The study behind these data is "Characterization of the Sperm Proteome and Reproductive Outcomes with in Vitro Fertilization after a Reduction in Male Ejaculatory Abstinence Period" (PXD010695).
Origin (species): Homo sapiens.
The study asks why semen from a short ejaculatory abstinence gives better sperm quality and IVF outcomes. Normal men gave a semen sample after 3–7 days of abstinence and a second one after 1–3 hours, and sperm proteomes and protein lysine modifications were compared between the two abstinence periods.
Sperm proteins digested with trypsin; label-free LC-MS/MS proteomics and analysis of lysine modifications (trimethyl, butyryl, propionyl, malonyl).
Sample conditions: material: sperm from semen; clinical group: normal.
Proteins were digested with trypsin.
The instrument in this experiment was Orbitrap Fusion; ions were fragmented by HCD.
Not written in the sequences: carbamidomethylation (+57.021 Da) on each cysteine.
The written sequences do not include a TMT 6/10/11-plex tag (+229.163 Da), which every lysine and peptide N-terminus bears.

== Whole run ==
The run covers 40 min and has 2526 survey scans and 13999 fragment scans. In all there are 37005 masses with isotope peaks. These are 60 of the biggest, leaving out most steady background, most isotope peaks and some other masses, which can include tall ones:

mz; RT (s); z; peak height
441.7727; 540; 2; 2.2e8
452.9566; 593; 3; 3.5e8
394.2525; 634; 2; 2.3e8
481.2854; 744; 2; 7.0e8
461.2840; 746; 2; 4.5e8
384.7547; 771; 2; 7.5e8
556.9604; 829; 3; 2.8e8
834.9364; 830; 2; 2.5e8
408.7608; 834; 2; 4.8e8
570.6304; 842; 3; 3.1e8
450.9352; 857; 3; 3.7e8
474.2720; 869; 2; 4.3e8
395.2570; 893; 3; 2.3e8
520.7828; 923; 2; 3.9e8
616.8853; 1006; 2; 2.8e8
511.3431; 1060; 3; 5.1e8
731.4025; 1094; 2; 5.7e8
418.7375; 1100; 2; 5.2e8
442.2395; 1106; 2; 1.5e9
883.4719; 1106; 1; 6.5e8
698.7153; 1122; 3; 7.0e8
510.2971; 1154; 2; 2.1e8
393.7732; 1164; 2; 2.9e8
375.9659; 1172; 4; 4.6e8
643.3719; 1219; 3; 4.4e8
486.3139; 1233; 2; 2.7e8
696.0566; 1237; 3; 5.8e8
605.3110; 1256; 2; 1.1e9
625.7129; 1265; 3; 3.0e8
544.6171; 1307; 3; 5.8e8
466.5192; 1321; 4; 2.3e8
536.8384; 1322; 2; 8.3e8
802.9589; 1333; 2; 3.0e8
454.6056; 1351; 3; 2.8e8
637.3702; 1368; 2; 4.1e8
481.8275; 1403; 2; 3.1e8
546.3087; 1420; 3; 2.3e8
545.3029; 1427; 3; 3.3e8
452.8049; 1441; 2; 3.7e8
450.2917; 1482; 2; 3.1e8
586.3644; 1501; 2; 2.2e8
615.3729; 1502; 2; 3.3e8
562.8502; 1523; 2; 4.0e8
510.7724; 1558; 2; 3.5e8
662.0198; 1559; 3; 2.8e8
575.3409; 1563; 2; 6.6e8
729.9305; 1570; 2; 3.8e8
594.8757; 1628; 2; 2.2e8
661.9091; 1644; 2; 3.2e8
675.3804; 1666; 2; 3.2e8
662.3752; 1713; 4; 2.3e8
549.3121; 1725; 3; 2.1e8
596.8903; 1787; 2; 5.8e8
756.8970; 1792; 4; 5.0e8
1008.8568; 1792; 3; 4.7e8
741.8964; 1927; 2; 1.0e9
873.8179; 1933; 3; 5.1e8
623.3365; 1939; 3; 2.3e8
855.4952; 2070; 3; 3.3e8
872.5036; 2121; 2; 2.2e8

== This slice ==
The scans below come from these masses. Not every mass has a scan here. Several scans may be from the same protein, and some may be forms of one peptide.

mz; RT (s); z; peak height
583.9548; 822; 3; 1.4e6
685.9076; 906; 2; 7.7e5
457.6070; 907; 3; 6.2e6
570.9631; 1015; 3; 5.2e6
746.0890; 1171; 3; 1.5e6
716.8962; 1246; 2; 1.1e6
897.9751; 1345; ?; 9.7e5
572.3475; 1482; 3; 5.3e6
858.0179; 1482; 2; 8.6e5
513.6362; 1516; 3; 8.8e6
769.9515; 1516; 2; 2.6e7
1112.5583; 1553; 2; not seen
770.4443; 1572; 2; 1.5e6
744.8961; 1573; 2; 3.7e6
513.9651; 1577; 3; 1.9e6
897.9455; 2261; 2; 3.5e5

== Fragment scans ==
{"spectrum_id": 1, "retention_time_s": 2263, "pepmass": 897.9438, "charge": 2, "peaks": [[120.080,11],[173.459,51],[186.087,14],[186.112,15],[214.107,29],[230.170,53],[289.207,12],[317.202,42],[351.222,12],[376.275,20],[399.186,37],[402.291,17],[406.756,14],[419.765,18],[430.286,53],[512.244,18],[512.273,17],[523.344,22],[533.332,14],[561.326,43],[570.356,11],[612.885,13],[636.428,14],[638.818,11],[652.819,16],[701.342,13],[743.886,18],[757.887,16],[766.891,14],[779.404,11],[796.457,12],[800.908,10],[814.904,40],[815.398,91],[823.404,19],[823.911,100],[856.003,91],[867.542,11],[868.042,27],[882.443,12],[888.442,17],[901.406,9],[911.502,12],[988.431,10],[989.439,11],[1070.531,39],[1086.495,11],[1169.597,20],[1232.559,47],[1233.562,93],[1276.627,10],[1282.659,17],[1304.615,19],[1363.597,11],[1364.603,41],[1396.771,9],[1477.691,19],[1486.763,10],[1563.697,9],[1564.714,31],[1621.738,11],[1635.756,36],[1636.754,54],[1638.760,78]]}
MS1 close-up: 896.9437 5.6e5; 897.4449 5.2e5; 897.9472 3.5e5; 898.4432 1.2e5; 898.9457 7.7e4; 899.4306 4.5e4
Annotated peaks: no assignments
Proposed sequence: no confident match

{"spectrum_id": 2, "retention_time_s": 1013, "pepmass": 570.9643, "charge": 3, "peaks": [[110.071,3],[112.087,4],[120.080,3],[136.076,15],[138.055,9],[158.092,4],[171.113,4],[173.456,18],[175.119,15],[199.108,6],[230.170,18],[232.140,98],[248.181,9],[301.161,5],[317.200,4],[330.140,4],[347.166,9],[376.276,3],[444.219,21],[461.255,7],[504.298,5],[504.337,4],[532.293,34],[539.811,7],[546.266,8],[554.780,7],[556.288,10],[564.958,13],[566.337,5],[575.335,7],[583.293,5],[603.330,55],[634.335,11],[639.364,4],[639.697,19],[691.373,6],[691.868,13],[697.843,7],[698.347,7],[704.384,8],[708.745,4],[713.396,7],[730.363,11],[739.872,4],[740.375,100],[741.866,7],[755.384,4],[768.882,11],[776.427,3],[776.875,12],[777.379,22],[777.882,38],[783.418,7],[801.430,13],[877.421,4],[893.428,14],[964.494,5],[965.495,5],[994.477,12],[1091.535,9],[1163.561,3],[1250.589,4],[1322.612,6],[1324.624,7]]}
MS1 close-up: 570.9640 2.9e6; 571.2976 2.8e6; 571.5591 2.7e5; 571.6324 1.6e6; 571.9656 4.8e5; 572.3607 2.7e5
Annotated peaks: 112.087 (immonium R-NH3) | 120.080 (immonium F) | 136.076 (immonium Y) | 158.092 (y1-NH3) | 171.113 (int PT-CO) | 175.119 (y1) | 199.108 (int PT) | 230.170 (intact tag) | 232.140 (y2) | 317.200 (b1) | 330.140 (y3-NH3) | 347.166 (y3) | 444.219 (y4) | 461.255 (b3) | 504.298 (a4) | 532.293 (b4) | 546.266 (y9-NH3++) | 554.780 (y9++) | 564.958 (precursor-H2O+++) | 575.335 (a5) | 583.293 (y5-NH3) | 603.330 (b5) | 634.335 (b10++) | 697.843 (y13++) | 698.347 (y13++ isotope) | 730.363 (y6-NH3) | 740.375 (b12++) | 768.882 (b13++) | 783.418 (b7-H2O) | 801.430 (b7) | 893.428 (y7-NH3) | 964.494 (b8) | 965.495 (b8 isotope) | 994.477 (y8-NH3) | 1091.535 (y9-NH3)
Proposed sequence: SSGAAPTYFRPN[+0.9840]GR (near certain, 99%)

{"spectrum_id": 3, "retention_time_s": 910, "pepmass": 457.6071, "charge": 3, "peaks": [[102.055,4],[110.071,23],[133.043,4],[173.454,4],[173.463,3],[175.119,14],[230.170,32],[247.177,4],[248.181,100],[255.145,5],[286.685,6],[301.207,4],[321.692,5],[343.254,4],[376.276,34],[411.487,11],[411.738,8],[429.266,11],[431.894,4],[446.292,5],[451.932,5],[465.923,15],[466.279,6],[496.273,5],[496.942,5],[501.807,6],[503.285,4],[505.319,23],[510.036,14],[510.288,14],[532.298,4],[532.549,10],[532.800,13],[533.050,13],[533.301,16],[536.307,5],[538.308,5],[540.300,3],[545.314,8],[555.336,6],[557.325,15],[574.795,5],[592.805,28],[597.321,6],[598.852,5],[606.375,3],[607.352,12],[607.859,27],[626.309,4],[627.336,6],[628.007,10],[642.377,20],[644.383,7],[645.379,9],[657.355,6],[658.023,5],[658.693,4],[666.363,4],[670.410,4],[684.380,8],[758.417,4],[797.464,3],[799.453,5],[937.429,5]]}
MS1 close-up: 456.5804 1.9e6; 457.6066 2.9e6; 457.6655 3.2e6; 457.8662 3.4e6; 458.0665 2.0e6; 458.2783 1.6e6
Annotated peaks: 102.055 (immonium E) | 175.119 (y1) | 230.170 (intact tag) | 286.685 (y4++) | 301.207 (b1) | 429.266 (b2) | 451.932 (precursor-NH3+++) | 540.300 (b3-NH3) | 555.336 (y4-NH3) | 557.325 (b3) | 598.852 (b8++) | 670.410 (b4) | 684.380 (y5-NH3) | 797.464 (y6-NH3) | 799.453 (b5)
Proposed sequence: AQQLEQIRR (very likely, 90%)

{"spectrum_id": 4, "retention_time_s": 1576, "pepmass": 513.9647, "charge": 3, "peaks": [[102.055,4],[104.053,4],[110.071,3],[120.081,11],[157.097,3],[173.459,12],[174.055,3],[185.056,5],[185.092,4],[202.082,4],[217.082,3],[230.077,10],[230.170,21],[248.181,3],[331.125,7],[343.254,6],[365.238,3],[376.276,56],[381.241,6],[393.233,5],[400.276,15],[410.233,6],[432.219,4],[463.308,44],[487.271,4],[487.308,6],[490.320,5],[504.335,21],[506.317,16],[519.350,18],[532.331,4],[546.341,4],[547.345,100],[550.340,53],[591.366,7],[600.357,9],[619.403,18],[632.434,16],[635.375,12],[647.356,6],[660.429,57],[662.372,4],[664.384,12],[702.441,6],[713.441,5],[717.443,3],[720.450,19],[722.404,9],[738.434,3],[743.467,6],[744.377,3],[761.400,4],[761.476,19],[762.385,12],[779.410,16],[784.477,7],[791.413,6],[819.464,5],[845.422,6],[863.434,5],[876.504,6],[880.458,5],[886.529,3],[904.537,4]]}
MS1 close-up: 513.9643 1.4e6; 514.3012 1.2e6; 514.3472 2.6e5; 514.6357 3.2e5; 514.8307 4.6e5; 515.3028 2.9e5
Annotated peaks: 120.081 (immonium F) | 202.082 (int NS) | 217.082 (int TN[+0.9840]) | 230.077 (int N[+0.9840]N) | 230.170 (intact tag) | 331.125 (int TN[+0.9840]N) | 343.254 (b1) | 376.276 (y1) | 400.276 (b2) | 432.219 (y6-NH3++) | 463.308 (y2) | 519.350 (a3) | 532.331 (y3-H2O) | 547.345 (b3) | 550.340 (y3) | 632.434 (a4) | 647.356 (y4-NH3) | 660.429 (b4) | 664.384 (y4) | 743.467 (b5-H2O) | 761.400 (y5-H2O) | 761.476 (b5) | 762.385 (y5-NH3) | 779.410 (y5) | 863.434 (y6-NH3) | 876.504 (b6) | 880.458 (y6)
Proposed sequence: LGFITN[+0.9840]NSSK (near certain, 98%)

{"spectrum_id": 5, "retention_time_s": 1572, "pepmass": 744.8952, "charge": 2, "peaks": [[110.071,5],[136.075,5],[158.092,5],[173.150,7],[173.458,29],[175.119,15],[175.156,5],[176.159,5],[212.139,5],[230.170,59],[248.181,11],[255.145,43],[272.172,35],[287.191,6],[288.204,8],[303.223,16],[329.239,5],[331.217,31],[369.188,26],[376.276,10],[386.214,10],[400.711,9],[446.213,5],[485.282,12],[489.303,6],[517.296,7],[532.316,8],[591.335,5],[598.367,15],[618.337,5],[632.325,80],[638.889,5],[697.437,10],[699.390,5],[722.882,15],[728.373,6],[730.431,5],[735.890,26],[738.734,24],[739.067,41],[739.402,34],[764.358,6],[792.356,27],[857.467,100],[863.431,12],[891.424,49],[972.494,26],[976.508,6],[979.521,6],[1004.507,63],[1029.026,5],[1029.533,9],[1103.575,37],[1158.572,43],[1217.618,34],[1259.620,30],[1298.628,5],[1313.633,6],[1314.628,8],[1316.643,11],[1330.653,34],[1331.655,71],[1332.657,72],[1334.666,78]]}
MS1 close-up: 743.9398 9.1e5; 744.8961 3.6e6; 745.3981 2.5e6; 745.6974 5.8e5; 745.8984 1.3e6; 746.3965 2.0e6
Annotated peaks: 158.092 (y1-NH3) | 175.119 (y1) | 230.170 (intact tag) | 255.145 (y2-NH3) | 272.172 (y2) | 303.223 (a1) | 331.217 (b1) | 369.188 (y3-NH3) | 386.214 (y3) | 485.282 (y4) | 489.303 (a2) | 517.296 (b2) | 598.367 (y5) | 632.325 (b3) | 697.437 (y6) | 735.890 (precursor-H2O++) | 764.358 (a4) | 792.356 (b4) | 857.467 (y7) | 863.431 (a5) | 891.424 (b5) | 972.494 (y8) | 976.508 (a6) | 1004.507 (b6) | 1103.575 (b7) | 1158.572 (y9) | 1217.618 (b8)
Proposed sequence: TWDCVLVNPR (near certain, 99%)

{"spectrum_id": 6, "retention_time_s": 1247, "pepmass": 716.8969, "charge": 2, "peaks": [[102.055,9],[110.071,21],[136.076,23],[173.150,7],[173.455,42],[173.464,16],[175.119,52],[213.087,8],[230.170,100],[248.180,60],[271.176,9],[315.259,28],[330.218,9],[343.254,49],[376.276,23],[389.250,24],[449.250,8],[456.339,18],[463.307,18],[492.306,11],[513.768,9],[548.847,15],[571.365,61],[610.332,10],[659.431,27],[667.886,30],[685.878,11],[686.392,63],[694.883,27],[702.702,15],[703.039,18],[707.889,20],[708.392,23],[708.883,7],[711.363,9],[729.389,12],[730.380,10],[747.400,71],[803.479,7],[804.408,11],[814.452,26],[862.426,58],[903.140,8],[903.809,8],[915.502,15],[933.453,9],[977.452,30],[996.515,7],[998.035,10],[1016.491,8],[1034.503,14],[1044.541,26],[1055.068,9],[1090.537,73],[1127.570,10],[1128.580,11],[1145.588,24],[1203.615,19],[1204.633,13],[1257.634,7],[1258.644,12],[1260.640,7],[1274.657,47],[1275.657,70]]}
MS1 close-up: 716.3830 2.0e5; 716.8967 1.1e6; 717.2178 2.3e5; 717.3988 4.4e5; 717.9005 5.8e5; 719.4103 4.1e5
Annotated peaks: 102.055 (immonium E) | 175.119 (y1) | 230.170 (intact tag) | 271.176 (y2-NH3) | 315.259 (a1) | 343.254 (b1) | 389.250 (y3) | 456.339 (b2) | 571.365 (b3) | 686.392 (b4) | 707.889 (precursor-H2O++) | 708.392 (precursor-H2O++ isotope) | 729.389 (y6-H2O) | 747.400 (y6) | 814.452 (b5) | 862.426 (y7) | 915.502 (b6) | 977.452 (y8) | 1044.541 (b7) | 1090.537 (y9) | 1127.570 (b8-H2O) | 1128.580 (b8-H2O isotope) | 1145.588 (b8)
Proposed sequence: IIDDQTETIR (near certain, 99%)

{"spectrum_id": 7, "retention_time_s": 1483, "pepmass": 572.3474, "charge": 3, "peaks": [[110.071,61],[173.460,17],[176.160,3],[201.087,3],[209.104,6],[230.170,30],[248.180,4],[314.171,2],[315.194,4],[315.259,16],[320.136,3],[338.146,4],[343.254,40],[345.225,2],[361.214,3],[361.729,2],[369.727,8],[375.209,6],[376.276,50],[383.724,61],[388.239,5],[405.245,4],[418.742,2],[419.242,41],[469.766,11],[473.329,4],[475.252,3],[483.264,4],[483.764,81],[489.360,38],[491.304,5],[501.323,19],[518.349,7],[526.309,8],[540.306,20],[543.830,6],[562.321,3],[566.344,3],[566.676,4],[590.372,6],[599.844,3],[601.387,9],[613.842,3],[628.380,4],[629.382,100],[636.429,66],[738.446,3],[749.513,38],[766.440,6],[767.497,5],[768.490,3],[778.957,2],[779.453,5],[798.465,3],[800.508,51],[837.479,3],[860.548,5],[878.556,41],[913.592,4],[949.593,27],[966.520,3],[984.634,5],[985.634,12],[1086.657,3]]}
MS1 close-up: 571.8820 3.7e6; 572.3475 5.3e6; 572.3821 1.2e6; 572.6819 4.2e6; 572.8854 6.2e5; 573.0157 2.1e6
Annotated peaks: 110.071 (immonium H) | 201.087 (int AE) | 209.104 (int HA) | 230.170 (intact tag) | 314.171 (int AEI) | 320.136 (int HAE-H2O) | 338.146 (int HAE) | 375.209 (b5-NH3++) | 376.276 (y1) | 383.724 (b5++) | 388.239 (b2) | 419.242 (b6++) | 473.329 (a3) | 475.252 (b7-NH3++) | 483.764 (b7++) | 489.360 (y2) | 501.323 (b3) | 540.306 (b8++) | 543.830 (y7++) | 566.344 (precursor-H2O+++) | 566.676 (precursor-NH3+++) | 601.387 (a4) | 613.842 (b9++) | 629.382 (b4) | 636.429 (y3) | 738.446 (a5) | 749.513 (y4) | 766.440 (b5) | 837.479 (b6) | 860.548 (y5-H2O) | 878.556 (y5) | 949.593 (y6) | 966.520 (b7) | 1086.657 (y7)
Proposed sequence: GTLQHAEIFLK (near certain, 99%)

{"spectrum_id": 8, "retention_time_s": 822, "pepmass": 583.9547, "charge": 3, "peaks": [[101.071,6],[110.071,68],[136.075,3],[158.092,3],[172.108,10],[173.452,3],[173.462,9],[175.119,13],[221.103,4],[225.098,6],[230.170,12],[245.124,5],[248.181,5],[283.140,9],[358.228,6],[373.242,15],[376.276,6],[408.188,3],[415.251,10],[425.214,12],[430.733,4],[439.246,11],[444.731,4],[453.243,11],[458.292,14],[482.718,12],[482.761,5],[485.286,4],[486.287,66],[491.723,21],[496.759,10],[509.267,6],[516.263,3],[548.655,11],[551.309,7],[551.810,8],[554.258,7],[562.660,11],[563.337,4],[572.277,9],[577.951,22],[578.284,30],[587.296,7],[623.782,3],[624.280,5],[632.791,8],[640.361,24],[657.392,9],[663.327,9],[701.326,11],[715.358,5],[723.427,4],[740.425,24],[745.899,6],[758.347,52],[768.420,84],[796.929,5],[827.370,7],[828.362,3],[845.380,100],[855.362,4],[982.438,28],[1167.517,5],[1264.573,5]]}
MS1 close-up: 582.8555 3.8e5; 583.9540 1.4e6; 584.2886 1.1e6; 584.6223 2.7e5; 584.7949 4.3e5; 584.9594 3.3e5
Annotated peaks: 101.071 (immonium Q) | 110.071 (immonium H) | 136.075 (immonium Y) | 158.092 (y1-NH3) | 175.119 (y1) | 225.098 (int HS) | 230.170 (intact tag) | 245.124 (y2-NH3) | 283.140 (int PGQ) | 358.228 (b1) | 408.188 (y3-NH3) | 415.251 (b2) | 425.214 (y3) | 444.731 (b7-NH3++) | 453.243 (b7++) | 458.292 (a3) | 482.718 (y8-H2O++) | 486.287 (b3) | 491.723 (y8++) | 496.759 (b8++) | 516.263 (b9-H2O++) | 554.258 (y4) | 577.951 (precursor-H2O+++) | 578.284 (precursor-NH3+++) | 623.782 (y11-H2O++) | 624.280 (y11-NH3++) | 632.791 (y11++) | 640.361 (b5) | 663.327 (b11++) | 701.326 (y5) | 740.425 (a6) | 758.347 (y6) | 768.420 (b6) | 827.370 (y7-H2O) | 845.380 (y7) | 982.438 (y8) | 1167.517 (y10) | 1264.573 (y11)
Proposed sequence: QGAPGQHSGFEYSR (near certain, 99%)

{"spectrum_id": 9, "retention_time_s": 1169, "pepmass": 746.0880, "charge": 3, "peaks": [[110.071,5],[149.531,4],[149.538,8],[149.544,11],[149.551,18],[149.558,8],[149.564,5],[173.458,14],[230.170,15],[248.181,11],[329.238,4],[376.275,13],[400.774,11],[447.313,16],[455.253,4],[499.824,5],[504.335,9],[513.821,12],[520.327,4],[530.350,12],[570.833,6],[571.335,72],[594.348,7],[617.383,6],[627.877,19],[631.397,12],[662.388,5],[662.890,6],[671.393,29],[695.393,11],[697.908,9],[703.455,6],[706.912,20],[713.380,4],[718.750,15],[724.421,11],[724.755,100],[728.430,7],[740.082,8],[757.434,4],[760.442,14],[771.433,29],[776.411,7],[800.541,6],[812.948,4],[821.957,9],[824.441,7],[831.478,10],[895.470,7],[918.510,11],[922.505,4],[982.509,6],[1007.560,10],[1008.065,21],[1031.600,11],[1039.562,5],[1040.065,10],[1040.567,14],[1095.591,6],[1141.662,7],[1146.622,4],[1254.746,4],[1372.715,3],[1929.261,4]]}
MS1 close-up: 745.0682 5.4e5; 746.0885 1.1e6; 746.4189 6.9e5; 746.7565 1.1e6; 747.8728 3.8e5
Annotated peaks: 230.170 (intact tag) | 329.238 (b1) | 376.275 (y1) | 400.774 (b3++) | 447.313 (y2) | 513.821 (b5++) | 530.350 (y3-CH4SO) | 571.335 (b6++) | 594.348 (y3) | 627.877 (b7++) | 631.397 (y4-CH4SO) | 662.388 (b8-H2O++) | 662.890 (b8-H2O++ isotope) | 671.393 (b8++) | 695.393 (y4) | 697.908 (b9-H2O++) | 706.912 (b9++) | 724.755 (precursor-CH4SO+++) | 740.082 (precursor-H2O+++) | 760.442 (y5-CH4SO) | 771.433 (b10++) | 800.541 (b3) | 812.948 (b11-H2O++) | 821.957 (b11++) | 824.441 (y5) | 831.478 (y6-CH4SO) | 895.470 (y6) | 918.510 (y7-CH4SO) | 982.509 (y7) | 1031.600 (y8-CH4SO) | 1095.591 (y8) | 1141.662 (b6) | 1146.622 (y9-CH4SO) | 1254.746 (b7) | 1372.715 (y11-CH4SO)
Proposed sequence: VKNPEDLSAETM[+15.9949]AK (near certain, 99%)

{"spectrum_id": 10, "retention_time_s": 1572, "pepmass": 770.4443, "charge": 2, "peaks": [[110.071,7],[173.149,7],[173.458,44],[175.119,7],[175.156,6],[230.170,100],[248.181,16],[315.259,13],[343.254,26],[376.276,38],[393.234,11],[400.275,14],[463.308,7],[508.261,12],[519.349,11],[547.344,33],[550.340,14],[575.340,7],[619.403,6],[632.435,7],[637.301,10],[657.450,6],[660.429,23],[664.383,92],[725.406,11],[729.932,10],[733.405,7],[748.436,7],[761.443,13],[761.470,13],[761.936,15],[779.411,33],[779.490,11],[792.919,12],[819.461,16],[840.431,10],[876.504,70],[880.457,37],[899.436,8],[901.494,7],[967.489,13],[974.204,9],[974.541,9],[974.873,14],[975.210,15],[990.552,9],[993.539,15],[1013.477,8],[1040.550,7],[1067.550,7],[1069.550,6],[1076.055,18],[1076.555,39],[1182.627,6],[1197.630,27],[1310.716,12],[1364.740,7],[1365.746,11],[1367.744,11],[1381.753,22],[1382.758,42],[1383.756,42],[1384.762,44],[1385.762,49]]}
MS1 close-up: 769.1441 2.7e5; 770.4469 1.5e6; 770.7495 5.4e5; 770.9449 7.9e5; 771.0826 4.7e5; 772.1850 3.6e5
The same neutral mass as scan 4, in a different charge state and at about the same time. Recurring here: scan 4's b5, b6, y1, y2, y3, y4, y5 and y6.
Annotated peaks: 230.170 (intact tag) | 315.259 (a1) | 343.254 (b1) | 376.276 (y1) | 400.275 (b2) | 463.308 (y2) | 519.349 (a3) | 547.344 (b3) | 550.340 (y3) | 632.435 (a4) | 660.429 (b4) | 664.383 (y4) | 761.443 (precursor-H2O++) | 761.470 (b5) | 761.936 (precursor-NH3++) | 779.411 (y5) | 876.504 (b6) | 880.457 (y6) | 990.552 (b7) | 993.539 (y7) | 1197.630 (y9)
Proposed sequence: LGFITN[+0.9840]NSSK (near certain, 99%)

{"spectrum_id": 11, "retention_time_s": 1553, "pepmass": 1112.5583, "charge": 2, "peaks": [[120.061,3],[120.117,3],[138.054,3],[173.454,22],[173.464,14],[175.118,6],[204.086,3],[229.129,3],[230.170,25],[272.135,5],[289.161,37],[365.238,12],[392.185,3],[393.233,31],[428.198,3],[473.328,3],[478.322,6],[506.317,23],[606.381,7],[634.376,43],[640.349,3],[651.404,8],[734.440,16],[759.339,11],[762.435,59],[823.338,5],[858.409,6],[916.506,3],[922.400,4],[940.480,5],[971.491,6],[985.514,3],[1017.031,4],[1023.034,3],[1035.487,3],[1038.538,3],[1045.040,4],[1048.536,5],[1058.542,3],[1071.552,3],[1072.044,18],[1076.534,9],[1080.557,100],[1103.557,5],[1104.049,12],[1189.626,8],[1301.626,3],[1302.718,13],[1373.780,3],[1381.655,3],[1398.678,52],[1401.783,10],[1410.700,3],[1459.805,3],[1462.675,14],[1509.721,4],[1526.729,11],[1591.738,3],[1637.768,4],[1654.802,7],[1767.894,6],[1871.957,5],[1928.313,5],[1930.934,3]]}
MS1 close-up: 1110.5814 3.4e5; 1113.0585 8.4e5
Annotated peaks: 175.118 (y1) | 230.170 (intact tag) | 272.135 (y2-NH3) | 289.161 (y2) | 365.238 (a1) | 393.233 (b1) | 428.198 (int PGCL) | 478.322 (a2) | 506.317 (b2) | 606.381 (a3) | 634.376 (b3) | 640.349 (int PGCLLV) | 734.440 (a4) | 759.339 (y7-CH4SO) | 762.435 (b4) | 823.338 (y7) | 858.409 (y8-CH4SO) | 916.506 (b6) | 922.400 (y8) | 971.491 (y9-CH4SO) | 1035.487 (y9) | 1048.536 (a7) | 1076.534 (b7) | 1080.557 (precursor-CH4SO++) | 1103.557 (precursor-H2O++) | 1104.049 (precursor-NH3++) | 1189.626 (b8) | 1301.626 (y12-CH4SO) | 1302.718 (b9) | 1373.780 (a10) | 1398.678 (y13-CH4SO) | 1401.783 (b10) | 1462.675 (y13) | 1526.729 (y14-CH4SO) | 1654.802 (y15-CH4SO) | 1871.957 (b15-CH4SO)
Proposed sequence: YLQQPGCLLVGTNM[+15.9949]DNR (near certain, 99%)

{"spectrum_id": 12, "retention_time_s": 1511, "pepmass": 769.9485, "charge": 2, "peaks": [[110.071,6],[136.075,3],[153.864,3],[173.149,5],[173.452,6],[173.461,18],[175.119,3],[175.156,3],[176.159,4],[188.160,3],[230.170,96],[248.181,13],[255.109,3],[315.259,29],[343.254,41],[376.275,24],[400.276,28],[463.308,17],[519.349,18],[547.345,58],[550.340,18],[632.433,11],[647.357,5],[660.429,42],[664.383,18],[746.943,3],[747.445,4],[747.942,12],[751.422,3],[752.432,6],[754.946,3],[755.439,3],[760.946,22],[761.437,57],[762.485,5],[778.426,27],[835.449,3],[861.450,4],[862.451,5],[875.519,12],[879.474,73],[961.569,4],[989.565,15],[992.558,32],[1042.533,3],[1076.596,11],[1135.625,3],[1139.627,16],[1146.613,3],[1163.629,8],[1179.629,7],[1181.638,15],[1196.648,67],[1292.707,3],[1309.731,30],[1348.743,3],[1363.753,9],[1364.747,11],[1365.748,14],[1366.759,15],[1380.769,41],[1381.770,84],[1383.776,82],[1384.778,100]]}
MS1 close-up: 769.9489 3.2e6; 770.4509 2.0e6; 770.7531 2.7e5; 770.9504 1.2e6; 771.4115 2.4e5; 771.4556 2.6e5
Relative to scan 4, the neutral mass is about 0.99 Da lighter. The peaks in common include that scan's b1, b2, b3, b4, y1, y2, y3 and y4. Moved by the same mass: that scan's b6 to 875.519, y5 to 778.426, y6 to 879.474.
Annotated peaks: 230.170 (intact tag) | 315.259 (a1) | 343.254 (b1) | 376.275 (y1) | 400.276 (b2) | 463.308 (y2) | 519.349 (a3) | 547.345 (b3) | 550.340 (y3) | 632.433 (a4) | 647.357 (y4-NH3) | 660.429 (b4) | 664.383 (y4) | 760.946 (precursor-H2O++) | 761.437 (precursor-NH3++) | 778.426 (y5) | 862.451 (y6-NH3) | 875.519 (b6) | 879.474 (y6) | 961.569 (a7) | 989.565 (b7) | 992.558 (y7) | 1076.596 (b8) | 1135.625 (a9) | 1139.627 (y8) | 1163.629 (b9) | 1179.629 (y9-NH3) | 1196.648 (y9)
Proposed sequence: LGFITNNSSK (near certain, 99%)

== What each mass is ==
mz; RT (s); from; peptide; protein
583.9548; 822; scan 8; QGAPGQHSGFEYSR; CTH
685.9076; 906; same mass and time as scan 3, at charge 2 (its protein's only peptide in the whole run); AQQLEQIRR; ISYNA1 (rests on one peptide)
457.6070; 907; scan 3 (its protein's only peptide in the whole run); AQQLEQIRR; ISYNA1 (rests on one peptide)
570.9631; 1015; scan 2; SSGAAPTYFRPN[+0.9840]GR; PLA2G6
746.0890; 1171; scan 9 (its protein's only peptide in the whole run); VKNPEDLSAETM[+15.9949]AK; PPME1 (rests on one peptide)
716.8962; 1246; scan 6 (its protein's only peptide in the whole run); IIDDQTETIR; LRRCC1 (rests on one peptide)
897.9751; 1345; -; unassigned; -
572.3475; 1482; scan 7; GTLQHAEIFLK; CTH
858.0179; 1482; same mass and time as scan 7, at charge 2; GTLQHAEIFLK; CTH
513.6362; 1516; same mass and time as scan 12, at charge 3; LGFITNNSSK; PGP
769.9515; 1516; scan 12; LGFITNNSSK; PGP
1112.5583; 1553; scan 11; YLQQPGCLLVGTNM[+15.9949]DNR; PGP
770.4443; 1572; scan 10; LGFITN[+0.9840]NSSK; PGP
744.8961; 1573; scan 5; TWDCVLVNPR; PLA2G6
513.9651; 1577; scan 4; LGFITN[+0.9840]NSSK; PGP
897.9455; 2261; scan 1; unassigned; -

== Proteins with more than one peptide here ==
- Scans 2 and 5: 2 peptides of 85/88 kDa calcium-independent phospholipase A2 (PLA2G6, O60733). These scans cover residues 54-63 and 636-649 of its 806 residues.
- Scans 4, 10, 11 and 12: 2 peptides of Glycerol-3-phosphate phosphatase (PGP, A6NDG6). These scans cover residues 63-72 and 187-203 of its 321 residues.
- Scans 7 and 8: 2 peptides of Cystathionine gamma-lyase (CTH, P32929). These scans cover residues 49-62 and 320-330 of its 405 residues.